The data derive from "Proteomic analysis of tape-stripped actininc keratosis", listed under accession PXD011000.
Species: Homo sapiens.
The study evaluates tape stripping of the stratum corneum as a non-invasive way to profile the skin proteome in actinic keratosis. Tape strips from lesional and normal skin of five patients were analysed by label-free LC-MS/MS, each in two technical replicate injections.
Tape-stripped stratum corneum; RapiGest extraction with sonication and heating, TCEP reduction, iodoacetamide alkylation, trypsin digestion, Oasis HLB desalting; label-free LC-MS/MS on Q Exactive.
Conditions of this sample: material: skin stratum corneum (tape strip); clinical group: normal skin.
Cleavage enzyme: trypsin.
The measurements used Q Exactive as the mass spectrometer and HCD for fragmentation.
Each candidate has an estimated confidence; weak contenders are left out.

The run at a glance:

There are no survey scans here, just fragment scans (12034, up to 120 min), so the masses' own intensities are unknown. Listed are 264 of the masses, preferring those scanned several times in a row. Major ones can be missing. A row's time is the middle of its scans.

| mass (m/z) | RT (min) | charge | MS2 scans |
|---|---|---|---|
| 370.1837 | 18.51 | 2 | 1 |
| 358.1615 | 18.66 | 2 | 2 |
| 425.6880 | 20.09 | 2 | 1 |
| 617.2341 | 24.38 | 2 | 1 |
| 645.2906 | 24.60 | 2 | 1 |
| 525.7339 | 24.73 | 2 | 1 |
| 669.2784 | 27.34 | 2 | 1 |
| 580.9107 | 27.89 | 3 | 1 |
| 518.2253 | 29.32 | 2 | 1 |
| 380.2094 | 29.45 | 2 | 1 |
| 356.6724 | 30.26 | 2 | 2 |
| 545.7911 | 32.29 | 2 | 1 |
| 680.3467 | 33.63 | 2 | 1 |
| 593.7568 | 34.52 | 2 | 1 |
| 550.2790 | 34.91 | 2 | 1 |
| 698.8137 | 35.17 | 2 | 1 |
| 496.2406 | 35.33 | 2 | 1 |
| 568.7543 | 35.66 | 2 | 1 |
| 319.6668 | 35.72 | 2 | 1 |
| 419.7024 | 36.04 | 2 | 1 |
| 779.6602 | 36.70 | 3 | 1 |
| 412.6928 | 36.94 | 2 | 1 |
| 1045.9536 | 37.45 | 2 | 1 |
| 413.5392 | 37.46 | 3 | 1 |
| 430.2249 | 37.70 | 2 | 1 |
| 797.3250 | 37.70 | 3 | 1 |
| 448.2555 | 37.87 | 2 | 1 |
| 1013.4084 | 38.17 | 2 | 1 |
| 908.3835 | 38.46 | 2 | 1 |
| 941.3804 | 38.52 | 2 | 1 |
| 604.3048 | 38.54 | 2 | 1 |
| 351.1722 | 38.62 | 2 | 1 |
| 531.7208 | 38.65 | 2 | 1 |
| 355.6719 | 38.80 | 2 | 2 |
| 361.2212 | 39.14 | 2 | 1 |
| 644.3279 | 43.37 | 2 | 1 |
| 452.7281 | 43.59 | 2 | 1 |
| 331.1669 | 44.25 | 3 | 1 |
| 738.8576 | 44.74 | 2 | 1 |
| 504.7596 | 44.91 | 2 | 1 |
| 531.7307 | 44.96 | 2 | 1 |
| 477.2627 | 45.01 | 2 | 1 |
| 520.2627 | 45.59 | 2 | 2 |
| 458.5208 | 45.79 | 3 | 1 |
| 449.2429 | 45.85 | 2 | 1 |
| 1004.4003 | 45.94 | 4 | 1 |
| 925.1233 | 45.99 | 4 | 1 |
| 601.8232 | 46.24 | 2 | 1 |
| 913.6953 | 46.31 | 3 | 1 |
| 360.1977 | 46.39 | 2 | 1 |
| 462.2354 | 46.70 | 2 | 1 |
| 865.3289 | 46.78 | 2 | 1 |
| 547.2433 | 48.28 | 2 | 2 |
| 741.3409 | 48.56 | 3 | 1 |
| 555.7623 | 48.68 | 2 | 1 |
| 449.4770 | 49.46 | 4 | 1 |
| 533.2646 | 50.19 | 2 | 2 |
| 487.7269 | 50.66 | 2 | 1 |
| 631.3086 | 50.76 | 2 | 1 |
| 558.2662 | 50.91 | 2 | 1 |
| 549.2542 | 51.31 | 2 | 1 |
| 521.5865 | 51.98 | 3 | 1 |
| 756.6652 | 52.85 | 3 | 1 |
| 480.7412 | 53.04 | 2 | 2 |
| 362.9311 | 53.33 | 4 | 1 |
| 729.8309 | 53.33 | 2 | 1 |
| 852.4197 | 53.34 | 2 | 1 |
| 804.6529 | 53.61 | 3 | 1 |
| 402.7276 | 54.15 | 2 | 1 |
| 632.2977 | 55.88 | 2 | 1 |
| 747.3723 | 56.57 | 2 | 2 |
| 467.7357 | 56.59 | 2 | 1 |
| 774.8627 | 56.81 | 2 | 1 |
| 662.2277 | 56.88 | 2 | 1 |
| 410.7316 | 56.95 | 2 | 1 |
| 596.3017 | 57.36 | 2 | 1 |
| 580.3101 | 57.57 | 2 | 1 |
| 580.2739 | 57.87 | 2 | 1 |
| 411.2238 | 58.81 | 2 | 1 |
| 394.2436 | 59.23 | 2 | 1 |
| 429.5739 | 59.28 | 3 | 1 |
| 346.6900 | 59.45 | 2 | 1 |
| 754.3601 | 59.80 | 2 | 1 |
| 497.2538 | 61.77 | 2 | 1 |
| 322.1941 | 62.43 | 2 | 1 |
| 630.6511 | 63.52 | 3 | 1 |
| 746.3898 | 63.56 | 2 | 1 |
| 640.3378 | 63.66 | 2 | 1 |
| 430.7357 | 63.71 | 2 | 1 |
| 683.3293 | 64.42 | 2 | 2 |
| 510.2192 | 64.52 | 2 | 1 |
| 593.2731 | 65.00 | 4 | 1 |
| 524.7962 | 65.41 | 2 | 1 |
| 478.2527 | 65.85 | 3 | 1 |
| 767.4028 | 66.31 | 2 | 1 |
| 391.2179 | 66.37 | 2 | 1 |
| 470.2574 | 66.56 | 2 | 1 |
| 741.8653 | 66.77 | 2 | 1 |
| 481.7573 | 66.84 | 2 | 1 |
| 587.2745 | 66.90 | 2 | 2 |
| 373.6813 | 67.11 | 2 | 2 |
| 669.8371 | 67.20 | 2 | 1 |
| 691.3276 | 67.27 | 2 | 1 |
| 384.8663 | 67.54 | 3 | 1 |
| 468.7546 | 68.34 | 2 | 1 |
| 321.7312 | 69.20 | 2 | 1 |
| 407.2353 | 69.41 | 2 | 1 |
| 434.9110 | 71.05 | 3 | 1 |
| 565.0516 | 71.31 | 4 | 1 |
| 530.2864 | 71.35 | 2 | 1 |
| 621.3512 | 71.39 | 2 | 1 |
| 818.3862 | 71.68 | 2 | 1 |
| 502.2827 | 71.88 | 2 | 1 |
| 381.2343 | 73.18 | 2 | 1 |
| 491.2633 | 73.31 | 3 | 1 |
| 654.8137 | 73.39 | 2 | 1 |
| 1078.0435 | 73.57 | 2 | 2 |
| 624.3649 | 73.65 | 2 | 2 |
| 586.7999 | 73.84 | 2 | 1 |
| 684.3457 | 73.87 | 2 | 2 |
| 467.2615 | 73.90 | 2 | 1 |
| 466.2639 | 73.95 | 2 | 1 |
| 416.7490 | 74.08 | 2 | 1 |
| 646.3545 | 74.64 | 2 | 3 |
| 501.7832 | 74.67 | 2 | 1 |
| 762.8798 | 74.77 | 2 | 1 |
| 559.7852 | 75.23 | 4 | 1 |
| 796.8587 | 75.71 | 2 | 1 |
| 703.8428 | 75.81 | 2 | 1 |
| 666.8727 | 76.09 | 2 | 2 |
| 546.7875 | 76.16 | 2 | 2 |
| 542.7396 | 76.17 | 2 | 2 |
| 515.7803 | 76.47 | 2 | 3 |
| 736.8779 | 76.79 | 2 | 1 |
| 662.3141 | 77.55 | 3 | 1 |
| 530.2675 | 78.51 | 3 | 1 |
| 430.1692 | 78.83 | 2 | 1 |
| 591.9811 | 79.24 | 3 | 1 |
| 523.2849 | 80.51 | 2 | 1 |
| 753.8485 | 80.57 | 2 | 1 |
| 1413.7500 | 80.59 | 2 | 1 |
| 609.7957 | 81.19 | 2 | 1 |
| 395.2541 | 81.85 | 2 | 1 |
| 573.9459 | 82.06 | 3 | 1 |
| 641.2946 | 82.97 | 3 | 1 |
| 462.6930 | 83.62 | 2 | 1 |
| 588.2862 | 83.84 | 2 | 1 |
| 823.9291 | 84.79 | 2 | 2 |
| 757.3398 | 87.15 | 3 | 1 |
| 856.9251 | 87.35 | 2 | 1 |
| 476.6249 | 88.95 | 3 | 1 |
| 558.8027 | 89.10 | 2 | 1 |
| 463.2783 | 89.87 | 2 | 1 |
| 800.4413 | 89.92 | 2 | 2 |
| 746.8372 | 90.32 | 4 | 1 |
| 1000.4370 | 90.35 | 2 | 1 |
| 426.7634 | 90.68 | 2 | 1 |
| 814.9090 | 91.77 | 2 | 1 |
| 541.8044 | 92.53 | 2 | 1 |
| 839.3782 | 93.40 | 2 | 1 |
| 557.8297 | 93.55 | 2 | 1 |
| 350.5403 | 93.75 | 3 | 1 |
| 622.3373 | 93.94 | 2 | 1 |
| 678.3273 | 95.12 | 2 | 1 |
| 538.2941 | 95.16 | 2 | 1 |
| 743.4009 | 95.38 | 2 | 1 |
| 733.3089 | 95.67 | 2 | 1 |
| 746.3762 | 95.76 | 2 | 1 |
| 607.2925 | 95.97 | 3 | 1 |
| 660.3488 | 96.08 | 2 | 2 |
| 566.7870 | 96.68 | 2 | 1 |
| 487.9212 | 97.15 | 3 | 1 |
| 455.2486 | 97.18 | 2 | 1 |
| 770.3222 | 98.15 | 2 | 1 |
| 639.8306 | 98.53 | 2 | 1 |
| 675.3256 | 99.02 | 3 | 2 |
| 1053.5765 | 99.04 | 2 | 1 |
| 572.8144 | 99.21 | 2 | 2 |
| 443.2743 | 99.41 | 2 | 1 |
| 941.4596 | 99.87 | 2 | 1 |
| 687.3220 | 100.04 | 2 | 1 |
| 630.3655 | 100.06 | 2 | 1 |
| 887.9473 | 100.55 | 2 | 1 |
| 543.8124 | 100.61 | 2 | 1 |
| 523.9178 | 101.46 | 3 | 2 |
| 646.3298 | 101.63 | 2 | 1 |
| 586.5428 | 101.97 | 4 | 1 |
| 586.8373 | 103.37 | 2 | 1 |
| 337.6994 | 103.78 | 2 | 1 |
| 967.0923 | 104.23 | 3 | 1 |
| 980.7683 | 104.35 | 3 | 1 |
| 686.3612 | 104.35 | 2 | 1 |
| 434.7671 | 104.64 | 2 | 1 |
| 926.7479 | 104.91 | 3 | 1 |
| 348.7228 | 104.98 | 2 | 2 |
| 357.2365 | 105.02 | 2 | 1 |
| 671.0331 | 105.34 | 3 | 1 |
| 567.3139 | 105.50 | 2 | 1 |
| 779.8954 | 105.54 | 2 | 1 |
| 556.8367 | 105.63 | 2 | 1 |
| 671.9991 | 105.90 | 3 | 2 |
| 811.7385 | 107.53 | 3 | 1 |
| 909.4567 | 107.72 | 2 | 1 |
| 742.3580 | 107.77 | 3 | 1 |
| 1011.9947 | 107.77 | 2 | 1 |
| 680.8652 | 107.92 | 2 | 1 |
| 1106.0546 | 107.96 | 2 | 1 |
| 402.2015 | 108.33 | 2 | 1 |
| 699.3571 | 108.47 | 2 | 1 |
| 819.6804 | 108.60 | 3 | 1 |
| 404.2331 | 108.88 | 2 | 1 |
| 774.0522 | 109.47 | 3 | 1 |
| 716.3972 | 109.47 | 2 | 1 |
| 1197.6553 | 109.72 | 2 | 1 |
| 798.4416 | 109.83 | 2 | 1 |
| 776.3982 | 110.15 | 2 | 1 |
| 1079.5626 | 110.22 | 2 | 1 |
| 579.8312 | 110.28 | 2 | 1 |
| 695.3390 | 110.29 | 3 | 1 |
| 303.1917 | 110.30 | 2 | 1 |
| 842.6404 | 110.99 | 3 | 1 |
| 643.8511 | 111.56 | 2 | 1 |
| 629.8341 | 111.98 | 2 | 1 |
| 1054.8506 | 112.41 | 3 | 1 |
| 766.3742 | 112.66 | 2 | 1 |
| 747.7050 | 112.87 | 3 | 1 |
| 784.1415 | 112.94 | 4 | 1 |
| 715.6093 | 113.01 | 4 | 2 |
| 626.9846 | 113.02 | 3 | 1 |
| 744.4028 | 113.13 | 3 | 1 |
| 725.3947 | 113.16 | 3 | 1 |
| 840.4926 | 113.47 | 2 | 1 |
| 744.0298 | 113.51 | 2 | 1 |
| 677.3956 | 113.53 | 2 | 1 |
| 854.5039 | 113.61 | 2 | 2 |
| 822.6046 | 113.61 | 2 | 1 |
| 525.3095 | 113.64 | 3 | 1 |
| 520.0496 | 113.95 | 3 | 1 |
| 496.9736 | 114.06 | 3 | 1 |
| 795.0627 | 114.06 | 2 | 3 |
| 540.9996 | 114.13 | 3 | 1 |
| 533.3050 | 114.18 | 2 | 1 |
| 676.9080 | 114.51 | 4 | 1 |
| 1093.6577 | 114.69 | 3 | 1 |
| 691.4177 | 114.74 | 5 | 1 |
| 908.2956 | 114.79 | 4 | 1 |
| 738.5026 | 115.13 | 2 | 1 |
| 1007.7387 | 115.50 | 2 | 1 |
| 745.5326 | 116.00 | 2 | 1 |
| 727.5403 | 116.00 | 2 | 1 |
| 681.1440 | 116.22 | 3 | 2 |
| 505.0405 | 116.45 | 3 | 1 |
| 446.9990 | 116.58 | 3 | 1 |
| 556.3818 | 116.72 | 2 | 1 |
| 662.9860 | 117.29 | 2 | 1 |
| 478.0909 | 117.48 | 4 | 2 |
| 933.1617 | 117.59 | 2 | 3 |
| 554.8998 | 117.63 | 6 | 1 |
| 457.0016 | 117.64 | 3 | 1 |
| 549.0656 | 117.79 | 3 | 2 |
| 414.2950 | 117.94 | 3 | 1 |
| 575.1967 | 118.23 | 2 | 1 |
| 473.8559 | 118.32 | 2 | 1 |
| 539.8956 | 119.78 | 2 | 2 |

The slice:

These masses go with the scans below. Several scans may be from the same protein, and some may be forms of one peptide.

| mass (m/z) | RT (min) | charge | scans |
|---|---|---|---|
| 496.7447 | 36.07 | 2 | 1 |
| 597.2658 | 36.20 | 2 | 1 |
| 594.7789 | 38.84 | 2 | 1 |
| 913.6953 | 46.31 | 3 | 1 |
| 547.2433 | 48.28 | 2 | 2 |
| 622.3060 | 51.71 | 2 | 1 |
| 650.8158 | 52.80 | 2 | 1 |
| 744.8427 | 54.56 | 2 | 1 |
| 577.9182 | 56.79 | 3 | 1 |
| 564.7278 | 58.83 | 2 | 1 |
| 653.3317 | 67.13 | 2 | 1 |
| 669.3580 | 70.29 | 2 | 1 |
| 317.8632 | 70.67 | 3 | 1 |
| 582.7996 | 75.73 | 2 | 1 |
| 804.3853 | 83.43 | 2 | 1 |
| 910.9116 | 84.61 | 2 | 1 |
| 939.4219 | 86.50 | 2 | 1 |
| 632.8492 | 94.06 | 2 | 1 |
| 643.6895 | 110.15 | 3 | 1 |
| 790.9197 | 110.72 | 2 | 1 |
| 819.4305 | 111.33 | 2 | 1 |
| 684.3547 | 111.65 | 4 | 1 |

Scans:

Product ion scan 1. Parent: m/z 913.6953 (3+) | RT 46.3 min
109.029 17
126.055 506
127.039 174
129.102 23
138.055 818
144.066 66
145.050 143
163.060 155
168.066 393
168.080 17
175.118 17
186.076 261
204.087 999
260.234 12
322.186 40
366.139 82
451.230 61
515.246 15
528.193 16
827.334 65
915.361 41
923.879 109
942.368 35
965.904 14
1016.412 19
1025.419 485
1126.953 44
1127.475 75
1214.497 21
Peak assignments: 175.118 = y1+ +R, 322.186 = y2+ +F, 451.230 = y3+ +E, 827.334 = y6+ +TC(cam)D, 942.368 = y7+ +D, 1127.475 = y9+ +GK, 1214.497 = y10+ +S, 138.055 = HexNAc fragment, 144.066 = HexNAc fragment, 168.066 = HexNAc-2H2O, 186.076 = HexNAc-H2O, 204.087 = HexNAc, 366.139 = HexHexNAc, 528.193 = Hex2HexNAc, 923.879 = Y0++, 1025.419 = Y1++, 1126.953 = Y2++
Interpretation: SN(HexNAc2Hex3)GTGSESGKDTC(cam)DEFR, probability 0.90

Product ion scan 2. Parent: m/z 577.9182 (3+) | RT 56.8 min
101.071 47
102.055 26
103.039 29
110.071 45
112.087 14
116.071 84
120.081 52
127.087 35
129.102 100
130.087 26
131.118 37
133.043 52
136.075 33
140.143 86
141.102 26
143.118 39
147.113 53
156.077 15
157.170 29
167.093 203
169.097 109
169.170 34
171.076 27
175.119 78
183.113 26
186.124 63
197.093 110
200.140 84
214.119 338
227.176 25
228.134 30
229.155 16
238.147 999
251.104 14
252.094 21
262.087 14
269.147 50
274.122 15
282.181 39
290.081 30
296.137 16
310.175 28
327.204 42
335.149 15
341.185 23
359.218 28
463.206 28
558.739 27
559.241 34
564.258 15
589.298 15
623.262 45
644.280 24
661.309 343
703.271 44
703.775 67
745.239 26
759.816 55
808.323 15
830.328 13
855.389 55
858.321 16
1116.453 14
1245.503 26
Peak assignments: 175.119 = y1+ +R, 335.149 = y2+ +C(cam), 463.206 = y3+ +Q, 564.258 = y4+ +T, 661.309 = y5+ +P, 855.389 = y6+ +H(cam), 1116.453 = y8+ +C(cam)T, 558.739 = y8++, 1245.503 = y9+ +E, 623.262 = y9++, 703.271 = y10++ +C(cam), 759.816 = y11++ +L, 214.119 = b2+ +VN, 327.204 = b3+ +L, 274.122 = y4-NH3++, 644.280 = y5-NH3+, 808.323 = y12-NH3++, 197.093 = b2-NH3+, 310.175 = b3-NH3+, 186.124 = a2+, 101.071 = imm. Q, 102.055 = imm. E, 110.071 = imm. H, 112.087 = imm. R-NH3, 133.043 = imm. C(cam), 559.241 = y8++ M+1, 703.775 = y10++ M+1
Interpretation: VNLC(cam)EC(cam)TH(cam)PTQC(cam)R, probability 0.90

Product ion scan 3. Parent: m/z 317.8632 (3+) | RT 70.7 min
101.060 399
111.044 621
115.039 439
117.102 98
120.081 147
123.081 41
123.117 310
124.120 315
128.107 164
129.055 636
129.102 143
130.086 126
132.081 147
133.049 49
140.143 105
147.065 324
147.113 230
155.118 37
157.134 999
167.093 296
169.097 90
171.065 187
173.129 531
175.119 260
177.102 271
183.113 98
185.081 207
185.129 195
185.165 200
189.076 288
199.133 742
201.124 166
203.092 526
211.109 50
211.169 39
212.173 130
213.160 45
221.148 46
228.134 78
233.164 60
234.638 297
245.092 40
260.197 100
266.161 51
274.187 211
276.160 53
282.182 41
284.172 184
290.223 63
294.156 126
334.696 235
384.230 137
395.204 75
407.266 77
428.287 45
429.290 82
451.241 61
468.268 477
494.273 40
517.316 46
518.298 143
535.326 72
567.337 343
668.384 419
Peak assignments: 175.119 = y1+ +R, 274.187 = y2+ +V, 468.268 = y3+ +H(cam), 234.638 = y3++, 567.337 = y4+ +V, 284.172 = y4++, 668.384 = y5+ +T, 334.696 = y5++, 384.230 = y6++ +V, 185.129 = b2+ +AL, 451.241 = y3-NH3+, 157.134 = a2+, 395.204 = TVH(cam) internal, 494.273 = VTVH(cam) internal
Interpretation: ALVTVH(cam)VR, probability 0.90

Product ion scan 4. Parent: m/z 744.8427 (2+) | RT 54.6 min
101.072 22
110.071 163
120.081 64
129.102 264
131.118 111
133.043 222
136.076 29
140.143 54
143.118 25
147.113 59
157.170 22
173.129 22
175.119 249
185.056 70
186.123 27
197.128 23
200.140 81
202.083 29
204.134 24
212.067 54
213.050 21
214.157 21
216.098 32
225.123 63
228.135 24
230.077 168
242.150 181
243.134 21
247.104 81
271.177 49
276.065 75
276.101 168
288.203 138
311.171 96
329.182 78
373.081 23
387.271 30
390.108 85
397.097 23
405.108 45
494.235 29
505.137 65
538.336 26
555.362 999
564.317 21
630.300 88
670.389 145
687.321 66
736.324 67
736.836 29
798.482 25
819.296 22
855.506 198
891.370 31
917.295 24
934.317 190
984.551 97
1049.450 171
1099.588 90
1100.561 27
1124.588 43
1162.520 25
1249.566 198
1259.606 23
Peak assignments: 175.119 = y1+ +R, 288.203 = y2+ +I, 387.271 = y3+ +V, 555.362 = y5+ +PA, 670.389 = y6+ +D, 798.482 = y7+ +K, 855.506 = y8+ +G, 984.551 = y9+ +E, 1259.606 = y11+ +C(cam)D, 630.300 = y11++, 687.321 = y12++ +N, 230.077 = b2+ +DN, 390.108 = b3+ +C(cam), 505.137 = b4+ +D, 819.296 = b7+ +EGK, 934.317 = b8+ +D, 271.177 = y2-NH3+, 538.336 = y5-NH3+, 212.067 = b2-H2O+, 213.050 = b2-NH3+, 373.081 = b3-NH3+, 917.295 = b8-NH3+, 202.083 = a2+, 736.324 = prec-NH3++, 186.123 = GK internal, 276.065 = C(cam)D internal, 405.108 = C(cam)DE internal, 133.043 = imm. C(cam)
Interpretation: DNC(cam)DEGKDPAVIR, probability 0.99

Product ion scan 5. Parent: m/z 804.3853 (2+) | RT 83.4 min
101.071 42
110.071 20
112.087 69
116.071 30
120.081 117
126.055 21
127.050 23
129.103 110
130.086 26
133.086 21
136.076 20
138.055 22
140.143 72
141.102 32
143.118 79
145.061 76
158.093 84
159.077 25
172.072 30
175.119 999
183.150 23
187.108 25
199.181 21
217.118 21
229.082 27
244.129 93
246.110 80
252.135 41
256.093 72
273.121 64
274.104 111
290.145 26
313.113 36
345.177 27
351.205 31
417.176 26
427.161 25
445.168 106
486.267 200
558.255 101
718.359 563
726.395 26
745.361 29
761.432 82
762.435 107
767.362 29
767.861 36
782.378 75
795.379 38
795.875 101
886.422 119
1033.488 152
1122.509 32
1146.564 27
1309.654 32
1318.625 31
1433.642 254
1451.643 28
Peak assignments: 175.119 = y1+ +R, 290.145 = y2+ +D, 486.267 = y4+ +PV, 718.359 = y12++, 274.104 = b2+ +(cam)-DT, 445.168 = b4+ +GN, 558.255 = b5+ +L, 1122.509 = b9+, 1318.625 = b11+ +PV, 1433.642 = b12+ +D, 158.093 = y1-NH3+, 273.121 = y2-NH3+, 726.395 = y6-NH3+, 886.422 = y7-NH3+, 1033.488 = y8-NH3+, 1146.564 = y9-NH3+, 256.093 = b2-H2O+, 313.113 = b3-H2O+, 427.161 = b4-H2O+, 145.061 = a1+, 246.110 = a2+, 417.176 = a4+, 795.379 = prec-H2O++, 795.875 = prec-NH3++, 159.077 = TG internal, 172.072 = GN internal, 112.087 = imm. R-NH3, 120.081 = imm. F
Interpretation: (cam)-DTGNLFC(cam)TRPVDR, probability 0.85

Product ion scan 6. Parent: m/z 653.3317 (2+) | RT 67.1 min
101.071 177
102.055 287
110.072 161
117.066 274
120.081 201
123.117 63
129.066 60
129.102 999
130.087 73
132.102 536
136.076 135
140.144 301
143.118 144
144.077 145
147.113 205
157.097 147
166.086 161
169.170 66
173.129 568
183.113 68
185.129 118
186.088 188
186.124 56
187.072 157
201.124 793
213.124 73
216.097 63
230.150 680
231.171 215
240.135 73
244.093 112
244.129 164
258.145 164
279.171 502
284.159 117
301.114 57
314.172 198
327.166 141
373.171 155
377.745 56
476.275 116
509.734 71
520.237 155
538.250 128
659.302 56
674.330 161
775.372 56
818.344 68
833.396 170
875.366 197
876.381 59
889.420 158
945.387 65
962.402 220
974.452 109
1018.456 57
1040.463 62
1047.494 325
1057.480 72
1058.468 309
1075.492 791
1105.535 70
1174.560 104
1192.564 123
Peak assignments: 132.102 = y1+ +L, 231.171 = y2+ +V, 1105.535 = y10+, 1192.564 = y11+ +S, 201.124 = b2+ +IS, 674.330 = b6+, 775.372 = b7+ +T, 889.420 = b8+ +N, 1018.456 = b9+ +E, 509.734 = b9++, 1075.492 = b10+ +G, 538.250 = b10++, 1174.560 = b11+ +V, 183.113 = b2-H2O+, 284.159 = b3-H2O+, 1057.480 = b10-H2O+, 1058.468 = b10-NH3+, 173.129 = a2+, 1047.494 = a10+, 301.114 = NEG internal, 373.171 = DKE internal, 102.055 = imm. E
Interpretation: ISTDKETNEGVL, probability 0.99

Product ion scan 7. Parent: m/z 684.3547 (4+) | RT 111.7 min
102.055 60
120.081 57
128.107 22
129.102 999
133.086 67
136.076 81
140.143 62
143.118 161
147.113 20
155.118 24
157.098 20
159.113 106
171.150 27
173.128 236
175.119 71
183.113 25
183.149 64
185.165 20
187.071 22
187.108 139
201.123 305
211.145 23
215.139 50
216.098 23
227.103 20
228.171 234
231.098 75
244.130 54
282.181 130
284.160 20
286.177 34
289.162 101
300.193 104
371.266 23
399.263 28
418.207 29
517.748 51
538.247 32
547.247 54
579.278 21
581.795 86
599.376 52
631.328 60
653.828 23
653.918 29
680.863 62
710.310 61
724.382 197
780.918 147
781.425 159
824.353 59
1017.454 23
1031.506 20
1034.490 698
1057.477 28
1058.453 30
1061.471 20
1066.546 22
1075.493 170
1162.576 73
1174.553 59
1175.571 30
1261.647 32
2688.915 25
Relative to scan 6, this peptide measures about 1428.74 Da heavier. Recurring here: that scan's b2+, b10+, b10++ and b11+.
Peak assignments: 175.119 = y1+ +R, 289.162 = y2+ +N, 418.207 = y3+ +E, 547.247 = y4+ +E, 710.310 = y5+ +Y, 824.353 = y6+ +N, 1034.490 = y8+ +PL, 517.748 = y8++, 1162.576 = y9+ +K, 581.795 = y9++, 1261.647 = y10+ +V, 631.328 = y10++, 680.863 = y11++ +V, 724.382 = y12++ +S, 780.918 = y13++ +L, 201.123 = b2+ +IS, 1075.493 = b10+, 538.247 = b10++, 1174.553 = b11+ +V, 1017.454 = y8-NH3+, 183.113 = b2-H2O+, 284.160 = b3-H2O+, 1057.477 = b10-H2O+, 1058.453 = b10-NH3+, 579.278 = b11-NH3++, 173.128 = a2+, 129.102 = GV-CO internal, 157.098 = GV internal, 159.113 = SV-CO internal, 183.149 = PL-CO internal, 187.071 = EG internal, 187.108 = SV internal, 211.145 = PL internal, 216.098 = TN internal, 228.171 = VK internal, 231.098 = ET internal, 244.130 = DK internal, 282.181 = VLS-H2O internal, 286.177 = SVV internal, 300.193 = VLS internal, 399.263 = VLSV internal, 102.055 = imm. E, 136.076 = imm. Y, 781.425 = y13++ M+1
Interpretation: ISTDKETNEGVLSVVKPLNYEENR, probability 0.99

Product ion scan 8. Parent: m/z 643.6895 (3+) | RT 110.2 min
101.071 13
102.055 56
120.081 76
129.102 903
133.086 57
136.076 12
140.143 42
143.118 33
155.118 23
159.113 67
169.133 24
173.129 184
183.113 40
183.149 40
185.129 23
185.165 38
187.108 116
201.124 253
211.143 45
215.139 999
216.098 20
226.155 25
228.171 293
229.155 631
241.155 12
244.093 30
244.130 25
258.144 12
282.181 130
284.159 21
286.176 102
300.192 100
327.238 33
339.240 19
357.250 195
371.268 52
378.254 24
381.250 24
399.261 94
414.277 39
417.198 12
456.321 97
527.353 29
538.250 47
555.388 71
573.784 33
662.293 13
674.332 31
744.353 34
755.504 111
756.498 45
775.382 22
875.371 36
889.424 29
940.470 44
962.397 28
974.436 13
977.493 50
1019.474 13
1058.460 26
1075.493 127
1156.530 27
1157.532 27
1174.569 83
Relative to scan 6, the neutral mass is about 623.40 Da heavier. Shared peaks include scan 6's b2+, b6+, b7+, b8+, b10+, b10++ and b11+. Shifted by that mass: that scan's y1+ to 755.504 (y7+ here).
Peak assignments: 229.155 = y2+ +PL, 357.250 = y3+ +K, 456.321 = y4+ +V, 555.388 = y5+ +V, 755.504 = y7+ +LS, 378.254 = y7++, 201.124 = b2+ +IS, 417.198 = b4+ +TD, 674.332 = b6+ +KE, 775.382 = b7+ +T, 889.424 = b8+ +N, 1075.493 = b10+ +EG, 538.250 = b10++, 1174.569 = b11+ +V, 211.143 = y2-H2O+, 339.240 = y3-H2O+, 183.113 = b2-H2O+, 284.159 = b3-H2O+, 1058.460 = b10-NH3+, 1157.532 = b11-NH3+, 173.129 = a2+, 282.181 = VLS-H2O internal, 286.176 = SVV internal, 300.192 = VLS internal, 327.238 = VVK internal, 399.261 = VLSV internal, 102.055 = imm. E
Interpretation: ISTDKETNEGVLSVVKPL, probability 0.99

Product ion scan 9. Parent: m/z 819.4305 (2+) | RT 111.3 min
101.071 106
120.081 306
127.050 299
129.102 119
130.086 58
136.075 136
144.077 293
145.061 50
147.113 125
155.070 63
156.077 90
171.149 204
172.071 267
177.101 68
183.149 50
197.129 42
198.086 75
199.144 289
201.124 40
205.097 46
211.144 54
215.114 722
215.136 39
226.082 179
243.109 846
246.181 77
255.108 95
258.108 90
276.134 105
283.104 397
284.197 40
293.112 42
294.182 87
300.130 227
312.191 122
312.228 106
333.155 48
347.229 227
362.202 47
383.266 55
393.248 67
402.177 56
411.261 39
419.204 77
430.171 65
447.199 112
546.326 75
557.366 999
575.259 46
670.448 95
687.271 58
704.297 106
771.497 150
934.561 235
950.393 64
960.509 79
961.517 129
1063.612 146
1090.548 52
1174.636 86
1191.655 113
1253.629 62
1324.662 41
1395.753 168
Peak assignments: 147.113 = y1+ +K, 246.181 = y2+ +V, 347.229 = y3+ +T, 557.366 = y5+ +PI, 670.448 = y6+ +I, 771.497 = y7+ +T, 934.561 = y8+ +Y, 1063.612 = y9+ +E, 1191.655 = y10+ +Q, 1395.753 = y12+ +GF, 172.071 = b1+ +(cam)-N, 243.109 = b2+ +A, 300.130 = b3+ +G, 447.199 = b4+ +F, 575.259 = b5+ +Q, 704.297 = b6+ +E, 129.102 = y1-H2O+, 130.086 = y1-NH3+, 1174.636 = y10-NH3+, 226.082 = b2-NH3+, 283.104 = b3-NH3+, 430.171 = b4-NH3+, 687.271 = b6-NH3+, 950.393 = b8-H2O+, 144.077 = a1+, 215.114 = a2+, 419.204 = a4+, 177.101 = GF-CO internal, 183.149 = IP-CO internal, 201.124 = TV internal, 205.097 = GF internal, 211.144 = IP internal, 258.108 = QE internal, 276.134 = FQ internal, 293.112 = EY internal, 294.182 = TIP-H2O internal, 312.191 = TIP internal, 333.155 = GFQ internal, 411.261 = PITV internal, 101.071 = imm. Q, 120.081 = imm. F, 136.075 = imm. Y
Interpretation: (cam)-NAGFQEYTIPITVK, probability 0.50

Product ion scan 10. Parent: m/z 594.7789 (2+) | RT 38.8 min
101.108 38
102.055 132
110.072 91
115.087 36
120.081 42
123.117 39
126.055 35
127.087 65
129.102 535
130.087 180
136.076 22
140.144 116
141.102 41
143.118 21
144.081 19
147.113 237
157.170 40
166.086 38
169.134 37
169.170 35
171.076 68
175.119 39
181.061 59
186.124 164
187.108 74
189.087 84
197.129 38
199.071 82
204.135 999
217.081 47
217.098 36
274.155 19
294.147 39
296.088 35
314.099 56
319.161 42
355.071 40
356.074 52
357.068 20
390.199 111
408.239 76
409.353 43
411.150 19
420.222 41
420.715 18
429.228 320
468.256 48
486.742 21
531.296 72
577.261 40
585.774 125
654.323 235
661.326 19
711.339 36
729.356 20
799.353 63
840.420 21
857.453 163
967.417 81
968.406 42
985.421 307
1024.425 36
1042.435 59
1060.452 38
Peak assignments: 147.113 = y1+ +K, 204.135 = y2+ +G, 319.161 = y3+ +D, 390.199 = y4+ +A, 661.326 = y6+ +RD, 857.453 = y8+ +PV, 429.228 = y8++, 486.742 = y9++ +D, 217.081 = b2+ +ES, 799.353 = b7+, 985.421 = b9+ +AD, 1042.435 = b10+ +G, 129.102 = y1-H2O+, 130.087 = y1-NH3+, 186.124 = y2-H2O+, 187.108 = y2-NH3+, 840.420 = y8-NH3+, 420.222 = y8-H2O++, 420.715 = y8-NH3++, 199.071 = b2-H2O+, 314.099 = b3-H2O+, 411.150 = b4-H2O+, 967.417 = b9-H2O+, 968.406 = b9-NH3+, 1024.425 = b10-H2O+, 102.055 = a1+, 189.087 = a2+, 585.774 = prec-H2O++, 169.134 = PV-CO internal, 197.129 = PV internal, 468.256 = DPVR internal, 654.323 = PVRDAD internal, 101.108 = imm. K
Interpretation: ESDPVRDADGK, probability 0.99

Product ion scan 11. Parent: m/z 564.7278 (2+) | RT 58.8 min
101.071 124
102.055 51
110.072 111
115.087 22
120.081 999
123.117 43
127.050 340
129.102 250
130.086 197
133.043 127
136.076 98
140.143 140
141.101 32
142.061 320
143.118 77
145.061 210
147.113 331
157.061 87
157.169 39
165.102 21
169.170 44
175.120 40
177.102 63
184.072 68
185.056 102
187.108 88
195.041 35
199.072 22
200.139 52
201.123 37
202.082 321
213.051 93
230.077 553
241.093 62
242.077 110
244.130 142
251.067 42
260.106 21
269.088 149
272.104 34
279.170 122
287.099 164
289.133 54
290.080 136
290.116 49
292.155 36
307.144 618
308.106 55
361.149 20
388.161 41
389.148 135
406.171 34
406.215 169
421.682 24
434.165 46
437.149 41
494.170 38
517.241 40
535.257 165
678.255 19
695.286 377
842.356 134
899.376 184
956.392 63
Peak assignments: 147.113 = y1+ +K, 307.144 = y2+ +C(cam), 406.215 = y3+ +V, 535.257 = y4+ +E, 695.286 = y5+ +C(cam), 842.356 = y6+ +F, 421.682 = y6++, 899.376 = y7+ +G, 956.392 = y8+ +G, 230.077 = b2+ +(cam)-DG, 287.099 = b3+ +G, 434.165 = b4+ +F, 129.102 = y1-H2O+, 130.086 = y1-NH3+, 289.133 = y2-H2O+, 290.116 = y2-NH3+, 517.241 = y4-H2O+, 678.255 = y5-NH3+, 269.088 = b3-H2O+, 145.061 = a1+, 202.082 = a2+, 406.171 = a4+, 260.106 = VC(cam) internal, 290.080 = C(cam)E internal, 308.106 = FC(cam) internal, 389.148 = C(cam)EV internal, 437.149 = FC(cam)E internal, 494.170 = GFC(cam)E internal, 102.055 = imm. E, 120.081 = imm. F, 133.043 = imm. C(cam)
Interpretation: (cam)-DGGFC(cam)EVC(cam)K, probability 0.85

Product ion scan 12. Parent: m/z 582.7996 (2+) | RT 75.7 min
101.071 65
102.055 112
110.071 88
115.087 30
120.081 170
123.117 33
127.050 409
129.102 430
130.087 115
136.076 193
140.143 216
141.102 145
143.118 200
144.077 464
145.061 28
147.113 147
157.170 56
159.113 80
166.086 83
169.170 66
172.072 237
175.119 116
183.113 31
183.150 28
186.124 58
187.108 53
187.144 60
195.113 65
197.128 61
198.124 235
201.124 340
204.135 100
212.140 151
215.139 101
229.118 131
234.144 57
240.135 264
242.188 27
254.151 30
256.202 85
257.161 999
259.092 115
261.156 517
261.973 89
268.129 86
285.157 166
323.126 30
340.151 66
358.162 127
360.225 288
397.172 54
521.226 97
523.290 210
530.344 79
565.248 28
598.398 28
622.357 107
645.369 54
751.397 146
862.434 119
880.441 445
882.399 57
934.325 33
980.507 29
Peak assignments: 147.113 = y1+ +K, 204.135 = y2+ +G, 261.156 = y3+ +G, 360.225 = y4+ +V, 523.290 = y5+ +Y, 622.357 = y6+ +V, 751.397 = y7+ +E, 880.441 = y8+ +E, 172.072 = b1+ +(cam)-N, 285.157 = b2+ +I, 129.102 = y1-H2O+, 130.087 = y1-NH3+, 186.124 = y2-H2O+, 187.108 = y2-NH3+, 862.434 = y8-H2O+, 268.129 = b2-NH3+, 397.172 = b3-NH3+, 144.077 = a1+, 257.161 = a2+, 201.124 = EV-CO internal, 229.118 = EV internal, 259.092 = EE internal, 340.151 = EEV-H2O internal, 358.162 = EEV internal, 521.226 = EEVY internal, 102.055 = imm. E, 136.076 = imm. Y
Interpretation: (cam)-NIEEVYVGGK, probability 0.80

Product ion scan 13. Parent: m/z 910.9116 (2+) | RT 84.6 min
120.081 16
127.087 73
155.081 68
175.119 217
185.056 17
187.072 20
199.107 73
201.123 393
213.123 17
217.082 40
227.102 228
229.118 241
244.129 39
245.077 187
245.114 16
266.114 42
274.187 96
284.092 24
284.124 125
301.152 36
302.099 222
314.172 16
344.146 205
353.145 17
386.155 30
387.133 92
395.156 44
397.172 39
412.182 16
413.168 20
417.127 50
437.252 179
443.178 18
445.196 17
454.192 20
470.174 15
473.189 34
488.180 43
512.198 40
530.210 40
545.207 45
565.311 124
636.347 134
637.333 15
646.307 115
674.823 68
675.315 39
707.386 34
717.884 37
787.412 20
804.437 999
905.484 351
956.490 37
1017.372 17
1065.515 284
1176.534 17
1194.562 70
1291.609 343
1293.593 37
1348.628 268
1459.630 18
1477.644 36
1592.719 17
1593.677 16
Peak assignments: 175.119 = y1+ +R, 274.187 = y2+ +V, 437.252 = y3+ +Y, 565.311 = y4+ +Q, 636.347 = y5+ +A, 707.386 = y6+ +A, 804.437 = y7+ +P, 905.484 = y8+ +T, 1065.515 = y9+ +C(cam), 1194.562 = y10+ +E, 1291.609 = y11+ +P, 646.307 = y11++, 1348.628 = y12+ +G, 674.823 = y12++, 229.118 = b2+ +DL, 344.146 = b3+ +D, 473.189 = b4+ +E, 530.210 = b5+ +G, 787.412 = y7-NH3+, 512.198 = b5-H2O+, 201.123 = a2+, 445.196 = a4+, 127.087 = GP-CO internal, 155.081 = GP internal, 187.072 = EG internal, 199.107 = TP internal, 217.082 = DE-CO internal, 227.102 = PE internal, 245.077 = DE internal, 266.114 = EGP-H2O internal, 284.124 = EGP internal, 302.099 = DEG internal, 387.133 = PEC(cam) internal, 413.168 = EGPE internal, 488.180 = PEC(cam)T internal
Interpretation: DLDEGPEC(cam)TPAAQYVR, probability 0.99

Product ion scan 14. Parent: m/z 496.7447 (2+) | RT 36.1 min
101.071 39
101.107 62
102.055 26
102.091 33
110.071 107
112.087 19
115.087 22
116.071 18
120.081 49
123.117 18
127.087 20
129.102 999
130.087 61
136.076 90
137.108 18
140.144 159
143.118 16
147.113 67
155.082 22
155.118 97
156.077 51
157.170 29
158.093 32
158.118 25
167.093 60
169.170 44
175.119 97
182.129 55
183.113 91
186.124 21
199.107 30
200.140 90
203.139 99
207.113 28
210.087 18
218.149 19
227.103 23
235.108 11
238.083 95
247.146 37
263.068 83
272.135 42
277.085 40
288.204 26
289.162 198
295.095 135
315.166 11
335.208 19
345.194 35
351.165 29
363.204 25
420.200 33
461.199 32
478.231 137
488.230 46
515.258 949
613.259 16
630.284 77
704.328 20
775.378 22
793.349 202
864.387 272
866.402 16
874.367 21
Peak assignments: 175.119 = y1+ +R, 289.162 = y2+ +N, 515.258 = y4+ +PE, 630.284 = y5+ +D, 793.349 = y6+ +Y, 864.387 = y7+ +A, 200.140 = b2+ +KA, 363.204 = b3+ +Y, 478.231 = b4+ +D, 704.328 = b6+ +PE, 158.093 = y1-NH3+, 272.135 = y2-NH3+, 613.259 = y5-NH3+, 182.129 = b2-H2O+, 183.113 = b2-NH3+, 345.194 = b3-H2O+, 461.199 = b4-NH3+, 101.107 = a1+, 335.208 = a3+, 488.230 = prec-NH3++, 199.107 = PE-CO internal, 207.113 = AY-CO internal, 227.103 = PE internal, 235.108 = AY internal, 102.055 = imm. E, 112.087 = imm. R-NH3, 136.076 = imm. Y
Interpretation: KAYDPENR, probability 0.99

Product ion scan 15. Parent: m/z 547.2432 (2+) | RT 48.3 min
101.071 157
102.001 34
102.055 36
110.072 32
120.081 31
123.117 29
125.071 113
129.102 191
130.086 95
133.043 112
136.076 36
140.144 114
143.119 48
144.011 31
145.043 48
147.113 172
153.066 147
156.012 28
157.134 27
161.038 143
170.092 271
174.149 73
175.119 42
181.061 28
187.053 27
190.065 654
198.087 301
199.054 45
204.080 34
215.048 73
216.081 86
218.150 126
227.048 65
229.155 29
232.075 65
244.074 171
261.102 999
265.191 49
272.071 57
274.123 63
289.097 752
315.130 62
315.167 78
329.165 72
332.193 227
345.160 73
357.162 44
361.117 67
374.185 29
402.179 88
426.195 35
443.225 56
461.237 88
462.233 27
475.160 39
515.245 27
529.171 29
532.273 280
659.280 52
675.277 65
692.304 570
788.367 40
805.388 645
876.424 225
Peak assignments: 147.113 = y1+ +K, 218.150 = y2+ +A, 332.193 = y3+ +N, 461.237 = y4+ +E, 532.273 = y5+ +A, 692.304 = y6+ +C(cam), 805.388 = y7+ +L, 876.424 = y8+ +A, 289.097 = b2+ +(cam)-C(cam)A, 402.179 = b3+ +L, 129.102 = y1-H2O+, 130.086 = y1-NH3+, 315.167 = y3-NH3+, 443.225 = y4-H2O+, 515.245 = y5-NH3+, 675.277 = y6-NH3+, 788.367 = y7-NH3+, 190.065 = a1+, 261.102 = a2+, 374.185 = a3+, 204.080 = C(cam)A-CO internal, 232.075 = C(cam)A internal, 274.123 = LC(cam) internal, 315.130 = AEN internal, 345.160 = ALC(cam) internal, 361.117 = C(cam)AE internal, 475.160 = C(cam)AEN internal, 102.055 = imm. E, 133.043 = imm. C(cam)
Interpretation: (cam)-C(cam)ALC(cam)AENAK, probability 0.70

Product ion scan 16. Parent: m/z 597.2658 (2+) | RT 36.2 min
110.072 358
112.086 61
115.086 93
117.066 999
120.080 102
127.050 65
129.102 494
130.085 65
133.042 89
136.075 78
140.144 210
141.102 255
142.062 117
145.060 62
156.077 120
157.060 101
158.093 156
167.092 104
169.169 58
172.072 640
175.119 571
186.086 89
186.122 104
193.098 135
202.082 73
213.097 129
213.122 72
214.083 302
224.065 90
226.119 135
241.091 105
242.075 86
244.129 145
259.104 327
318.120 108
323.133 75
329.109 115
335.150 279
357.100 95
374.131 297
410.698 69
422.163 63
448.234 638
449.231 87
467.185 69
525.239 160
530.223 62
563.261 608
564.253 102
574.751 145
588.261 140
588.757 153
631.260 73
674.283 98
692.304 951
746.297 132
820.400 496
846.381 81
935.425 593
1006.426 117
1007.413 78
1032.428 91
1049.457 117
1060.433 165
Peak assignments: 175.119 = y1+ +R, 335.150 = y2+ +C(cam), 448.234 = y3+ +L, 563.261 = y4+ +D, 692.304 = y5+ +E, 820.400 = y6+ +K, 935.425 = y7+ +D, 525.239 = y8++ +N, 145.060 = b1+ +(cam)-S, 259.104 = b2+ +N, 374.131 = b3+ +D, 746.297 = b6+ +KED, 158.093 = y1-NH3+, 318.120 = y2-NH3+, 241.091 = b2-H2O+, 242.075 = b2-NH3+, 357.100 = b3-NH3+, 117.066 = a1+, 588.261 = prec-H2O++, 588.757 = prec-NH3++, 244.129 = DK internal, 112.086 = imm. R-NH3, 133.042 = imm. C(cam)
Interpretation: (cam)-SNDKEDLC(cam)R, probability 0.90

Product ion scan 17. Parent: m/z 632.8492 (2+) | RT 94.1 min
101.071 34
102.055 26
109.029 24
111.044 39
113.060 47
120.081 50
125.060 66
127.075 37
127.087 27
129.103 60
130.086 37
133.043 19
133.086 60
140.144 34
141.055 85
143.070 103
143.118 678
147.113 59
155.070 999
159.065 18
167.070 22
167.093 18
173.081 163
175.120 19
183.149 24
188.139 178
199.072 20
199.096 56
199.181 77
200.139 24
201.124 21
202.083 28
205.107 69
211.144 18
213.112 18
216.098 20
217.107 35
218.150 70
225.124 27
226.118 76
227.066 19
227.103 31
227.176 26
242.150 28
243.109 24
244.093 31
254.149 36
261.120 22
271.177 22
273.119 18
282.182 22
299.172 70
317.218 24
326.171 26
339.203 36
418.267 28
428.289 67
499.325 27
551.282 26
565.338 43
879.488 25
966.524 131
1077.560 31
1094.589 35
Peak assignments: 147.113 = y1+ +K, 218.150 = y2+ +A, 317.218 = y3+ +V, 418.267 = y4+ +T, 565.338 = y5+ +F, 879.488 = y8+ +SNI, 966.524 = y9+ +S, 1094.589 = y10+ +Q, 299.172 = b2+ +(cam)-LQ, 129.103 = y1-H2O+, 130.086 = y1-NH3+, 200.139 = y2-H2O+, 201.124 = y2-NH3+, 1077.560 = y10-NH3+, 143.118 = a1+, 271.177 = a2+, 101.071 = imm. Q, 120.081 = imm. F
Interpretation: (cam)-LQSSNIFTVAK, probability 0.90

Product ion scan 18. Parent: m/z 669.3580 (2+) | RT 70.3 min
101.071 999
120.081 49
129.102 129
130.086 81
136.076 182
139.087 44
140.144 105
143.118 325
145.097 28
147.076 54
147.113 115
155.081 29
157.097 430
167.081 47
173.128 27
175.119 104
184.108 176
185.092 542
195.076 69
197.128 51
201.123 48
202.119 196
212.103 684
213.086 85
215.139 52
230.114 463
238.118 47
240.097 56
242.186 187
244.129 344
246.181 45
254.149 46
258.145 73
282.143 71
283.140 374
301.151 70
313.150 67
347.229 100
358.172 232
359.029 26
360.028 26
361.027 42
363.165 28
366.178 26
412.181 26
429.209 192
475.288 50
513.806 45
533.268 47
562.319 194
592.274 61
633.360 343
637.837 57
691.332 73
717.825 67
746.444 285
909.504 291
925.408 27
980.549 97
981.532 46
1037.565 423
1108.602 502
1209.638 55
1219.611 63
Peak assignments: 147.113 = y1+ +K, 246.181 = y2+ +V, 347.229 = y3+ +T, 475.288 = y4+ +Q, 562.319 = y5+ +S, 633.360 = y6+ +A, 746.444 = y7+ +I, 909.504 = y8+ +Y, 980.549 = y9+ +A, 1037.565 = y10+ +G, 1108.602 = y11+ +A, 1209.638 = y12+ +T, 230.114 = b2+ +(cam)-AT, 301.151 = b3+ +A, 358.172 = b4+ +G, 429.209 = b5+ +A, 592.274 = b6+ +Y, 129.102 = y1-H2O+, 130.086 = y1-NH3+, 212.103 = b2-H2O+, 283.140 = b3-H2O+, 101.071 = a1+, 202.119 = a2+, 173.128 = TV-CO internal, 201.123 = TV internal, 363.165 = AGAY internal, 136.076 = imm. Y
Interpretation: (cam)-ATAGAYIASQTVK, probability 0.85

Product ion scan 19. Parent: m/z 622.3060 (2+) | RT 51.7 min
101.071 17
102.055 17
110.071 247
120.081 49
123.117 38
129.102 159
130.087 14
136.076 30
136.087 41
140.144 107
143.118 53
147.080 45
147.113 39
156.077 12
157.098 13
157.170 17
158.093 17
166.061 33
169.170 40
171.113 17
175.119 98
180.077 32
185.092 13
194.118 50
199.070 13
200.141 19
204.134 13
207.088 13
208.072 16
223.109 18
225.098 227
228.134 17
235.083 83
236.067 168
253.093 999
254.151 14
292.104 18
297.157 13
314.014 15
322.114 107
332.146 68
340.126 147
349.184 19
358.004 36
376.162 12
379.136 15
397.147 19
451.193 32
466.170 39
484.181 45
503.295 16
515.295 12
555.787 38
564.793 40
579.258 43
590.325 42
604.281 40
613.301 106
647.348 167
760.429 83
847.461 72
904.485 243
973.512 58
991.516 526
Peak assignments: 175.119 = y1+ +R, 503.295 = y4+ +SQL, 590.325 = y5+ +S, 647.348 = y6+ +G, 760.429 = y7+ +L, 847.461 = y8+ +S, 904.485 = y9+ +G, 991.516 = y10+ +S, 564.793 = y11++ +H, 253.093 = b2+ +DH, 340.126 = b3+ +S, 397.147 = b4+ +G, 484.181 = b5+ +S, 158.093 = y1-NH3+, 973.512 = y10-H2O+, 555.787 = y11-H2O++, 235.083 = b2-H2O+, 322.114 = b3-H2O+, 379.136 = b4-H2O+, 466.170 = b5-H2O+, 579.258 = b6-H2O+, 225.098 = a2+, 613.301 = prec-H2O++, 143.118 = LG-CO internal, 171.113 = LG internal, 101.071 = imm. Q, 110.071 = imm. H
Interpretation: DHSGSLGSSQLR, probability 0.99

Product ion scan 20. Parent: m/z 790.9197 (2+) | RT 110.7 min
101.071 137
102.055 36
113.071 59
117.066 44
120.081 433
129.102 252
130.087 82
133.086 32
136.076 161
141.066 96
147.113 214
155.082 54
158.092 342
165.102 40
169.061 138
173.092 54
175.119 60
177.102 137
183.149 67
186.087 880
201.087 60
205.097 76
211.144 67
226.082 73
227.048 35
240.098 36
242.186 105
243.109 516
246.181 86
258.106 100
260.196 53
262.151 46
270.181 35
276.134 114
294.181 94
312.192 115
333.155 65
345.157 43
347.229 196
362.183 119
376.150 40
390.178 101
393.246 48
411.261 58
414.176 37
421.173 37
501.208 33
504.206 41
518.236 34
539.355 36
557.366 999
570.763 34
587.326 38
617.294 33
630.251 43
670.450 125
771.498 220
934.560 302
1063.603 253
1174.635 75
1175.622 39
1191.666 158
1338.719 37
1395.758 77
Peak assignments: 147.113 = y1+ +K, 246.181 = y2+ +V, 347.229 = y3+ +T, 557.366 = y5+ +PI, 670.450 = y6+ +I, 771.498 = y7+ +T, 934.560 = y8+ +Y, 1063.603 = y9+ +E, 1191.666 = y10+ +Q, 1338.719 = y11+ +F, 1395.758 = y12+ +G, 186.087 = b2+ +NA, 243.109 = b3+ +G, 390.178 = b4+ +F, 518.236 = b5+ +Q, 129.102 = y1-H2O+, 130.087 = y1-NH3+, 539.355 = y5-H2O+, 1174.635 = y10-NH3+, 587.326 = y10-H2O++, 169.061 = b2-NH3+, 226.082 = b3-NH3+, 501.208 = b5-NH3+, 630.251 = b6-NH3+, 158.092 = a2+, 362.183 = a4+, 177.102 = GF-CO internal, 183.149 = IP-CO internal, 205.097 = GF internal, 211.144 = IP internal, 240.098 = QE-H2O internal, 258.106 = QE internal, 276.134 = FQ internal, 294.181 = TIP-H2O internal, 312.192 = TIP internal, 333.155 = GFQ internal, 411.261 = PITV internal, 421.173 = QEY internal, 101.071 = imm. Q, 102.055 = imm. E, 120.081 = imm. F, 136.076 = imm. Y
Interpretation: NAGFQEYTIPITVK, probability 0.99

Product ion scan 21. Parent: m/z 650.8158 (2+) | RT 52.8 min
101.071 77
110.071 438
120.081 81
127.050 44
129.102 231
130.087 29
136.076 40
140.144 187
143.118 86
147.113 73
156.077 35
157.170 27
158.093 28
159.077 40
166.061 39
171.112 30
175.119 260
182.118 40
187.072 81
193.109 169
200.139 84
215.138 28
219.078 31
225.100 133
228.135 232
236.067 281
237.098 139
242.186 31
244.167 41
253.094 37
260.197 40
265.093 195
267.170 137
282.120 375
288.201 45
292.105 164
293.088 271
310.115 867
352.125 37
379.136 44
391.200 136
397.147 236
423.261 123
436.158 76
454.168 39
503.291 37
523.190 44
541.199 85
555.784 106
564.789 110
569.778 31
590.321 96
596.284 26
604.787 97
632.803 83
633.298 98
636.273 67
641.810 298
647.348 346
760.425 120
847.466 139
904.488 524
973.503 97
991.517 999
Against scan 19, this peptide measures about 57.02 Da heavier. Shared peaks include scan 19's y4+, y5+, y6+, y7+, y8+, y9+, y10+ and y11++. Shifted by that mass: that scan's b2+ to 310.115, b3+ to 397.147, b4+ to 454.168, b5+ to 541.199.
Peak assignments: 175.119 = y1+ +R, 288.201 = y2+ +L, 503.291 = y4+ +SQ, 590.321 = y5+ +S, 647.348 = y6+ +G, 760.425 = y7+ +L, 847.466 = y8+ +S, 904.488 = y9+ +G, 991.517 = y10+ +S, 564.789 = y11++ +H, 310.115 = b2+ +(cam)-DH, 397.147 = b3+ +S, 454.168 = b4+ +G, 541.199 = b5+ +S, 158.093 = y1-NH3+, 973.503 = y10-H2O+, 555.784 = y11-H2O++, 292.105 = b2-H2O+, 379.136 = b3-H2O+, 436.158 = b4-H2O+, 523.190 = b5-H2O+, 636.273 = b6-H2O+, 282.120 = a2+, 641.810 = prec-H2O++, 143.118 = LG-CO internal, 171.112 = LG internal, 225.100 = HS internal, 101.071 = imm. Q, 110.071 = imm. H
Interpretation: (cam)-DHSGSLGSSQLR, probability 0.70; else DH(cam)SGSLGSSQLR, probability 0.10; else D(cam)HSGSLGSSQLR, probability 0.05
These differ only in where the modification sits.

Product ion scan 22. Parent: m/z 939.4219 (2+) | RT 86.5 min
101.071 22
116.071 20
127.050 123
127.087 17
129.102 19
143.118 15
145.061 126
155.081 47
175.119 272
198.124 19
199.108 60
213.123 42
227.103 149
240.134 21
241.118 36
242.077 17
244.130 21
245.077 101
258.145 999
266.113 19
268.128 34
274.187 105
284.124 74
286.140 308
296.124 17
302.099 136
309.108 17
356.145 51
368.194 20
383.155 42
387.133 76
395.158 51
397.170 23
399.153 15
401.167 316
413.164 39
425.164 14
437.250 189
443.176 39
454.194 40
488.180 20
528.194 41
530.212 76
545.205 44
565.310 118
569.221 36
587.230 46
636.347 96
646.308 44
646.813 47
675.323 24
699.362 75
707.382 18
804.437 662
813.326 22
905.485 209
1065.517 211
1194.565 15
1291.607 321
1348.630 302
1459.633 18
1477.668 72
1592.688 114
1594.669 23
Compared with scan 13, the neutral mass is about 57.02 Da heavier. Shared peaks include that scan's y6+, y7+, y8+, y9+, y10+, y11+, y11++ and y12+. Moved by the same mass: scan 13's b2+ to 286.140, b3+ to 401.167, b4+ to 530.212, b5+ to 587.230.
Peak assignments: 175.119 = y1+ +R, 274.187 = y2+ +V, 437.250 = y3+ +Y, 565.310 = y4+ +Q, 636.347 = y5+ +A, 707.382 = y6+ +A, 804.437 = y7+ +P, 905.485 = y8+ +T, 1065.517 = y9+ +C(cam), 1194.565 = y10+ +E, 1291.607 = y11+ +P, 646.308 = y11++, 1348.630 = y12+ +G, 1477.668 = y13+ +E, 1592.688 = y14+ +D, 286.140 = b2+ +(cam)-DL, 401.167 = b3+ +D, 530.212 = b4+ +E, 587.230 = b5+ +G, 813.326 = b7+ +PE, 268.128 = b2-H2O+, 383.155 = b3-H2O+, 569.221 = b5-H2O+, 145.061 = a1+, 258.145 = a2+, 127.087 = GP-CO internal, 155.081 = GP internal, 199.108 = TP internal, 227.103 = PE internal, 240.134 = PAA internal, 245.077 = DE internal, 266.113 = EGP-H2O internal, 284.124 = EGP internal, 302.099 = DEG internal, 368.194 = PAAQ internal, 387.133 = PEC(cam) internal, 399.153 = DEGP internal, 413.164 = EGPE internal, 488.180 = PEC(cam)T internal, 101.071 = imm. Q, 646.813 = y11++ M+1
Interpretation: (cam)-DLDEGPEC(cam)TPAAQYVR, probability 0.55; else D(cam)LDEGPEC(cam)TPAAQYVR, probability 0.10
These differ only in where the modification sits.

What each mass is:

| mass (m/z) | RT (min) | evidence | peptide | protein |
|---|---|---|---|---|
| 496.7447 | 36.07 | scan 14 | KAYDPENR | DSC3 |
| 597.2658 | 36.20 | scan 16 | (cam)-SNDKEDLC(cam)R | SPINK5 |
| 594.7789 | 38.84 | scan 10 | ESDPVRDADGK | SPINK5 |
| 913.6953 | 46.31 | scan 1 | SN(HexNAc2Hex3)GTGSESGKDTC(cam)DEFR | SPINK5 |
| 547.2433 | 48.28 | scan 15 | (cam)-C(cam)ALC(cam)AENAK (uncertain) | SPINK5, if the peptide is right |
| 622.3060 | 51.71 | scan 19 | DHSGSLGSSQLR | CAPNS2 |
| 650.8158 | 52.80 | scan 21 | (cam)-DHSGSLGSSQLR (site uncertain) | CAPNS2 |
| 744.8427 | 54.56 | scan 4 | DNC(cam)DEGKDPAVIR | GM2A |
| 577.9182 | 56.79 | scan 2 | VNLC(cam)EC(cam)TH(cam)PTQC(cam)R | DSC3 |
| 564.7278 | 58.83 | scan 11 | (cam)-DGGFC(cam)EVC(cam)K | PSAP |
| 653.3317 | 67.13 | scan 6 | ISTDKETNEGVL | DSC3 |
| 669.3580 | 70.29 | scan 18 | (cam)-ATAGAYIASQTVK | PSMB5 |
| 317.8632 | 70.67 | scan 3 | ALVTVH(cam)VR | DSC3 |
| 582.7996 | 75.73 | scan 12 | (cam)-NIEEVYVGGK (uncertain) | GDA, if the peptide is right |
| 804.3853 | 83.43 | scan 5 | (cam)-DTGNLFC(cam)TRPVDR | DSC3 |
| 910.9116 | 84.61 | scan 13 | DLDEGPEC(cam)TPAAQYVR | DSC3 |
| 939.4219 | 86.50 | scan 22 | (cam)-DLDEGPEC(cam)TPAAQYVR (uncertain) | DSC3, if the peptide is right |
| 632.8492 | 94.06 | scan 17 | (cam)-LQSSNIFTVAK | AP1B1 |
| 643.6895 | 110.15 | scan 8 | ISTDKETNEGVLSVVKPL | DSC3 |
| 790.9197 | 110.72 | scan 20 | NAGFQEYTIPITVK | DSC3 |
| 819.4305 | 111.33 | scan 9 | (cam)-NAGFQEYTIPITVK (uncertain) | DSC3, if the peptide is right |
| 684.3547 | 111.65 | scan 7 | ISTDKETNEGVLSVVKPLNYEENR | DSC3 |

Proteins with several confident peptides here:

- Scans 1, 10 and 16: 3 peptides of Serine protease inhibitor Kazal-type 5 (SPINK5, Q9NQ38). These scans cover residues 724-734, 762-778 and 842-850 of its 1064 residues. Scan 15 may belong here too.
- Scans 2, 3, 5, 6, 7, 8, 13, 14 and 20: 9 peptides of Desmocollin-3 (DSC3, Q14574). These scans cover residues 191-203, 406-429, 456-479, 494-501, 640-653 and 666-678 of its 896 residues. Scans 9 and 22 may belong here too.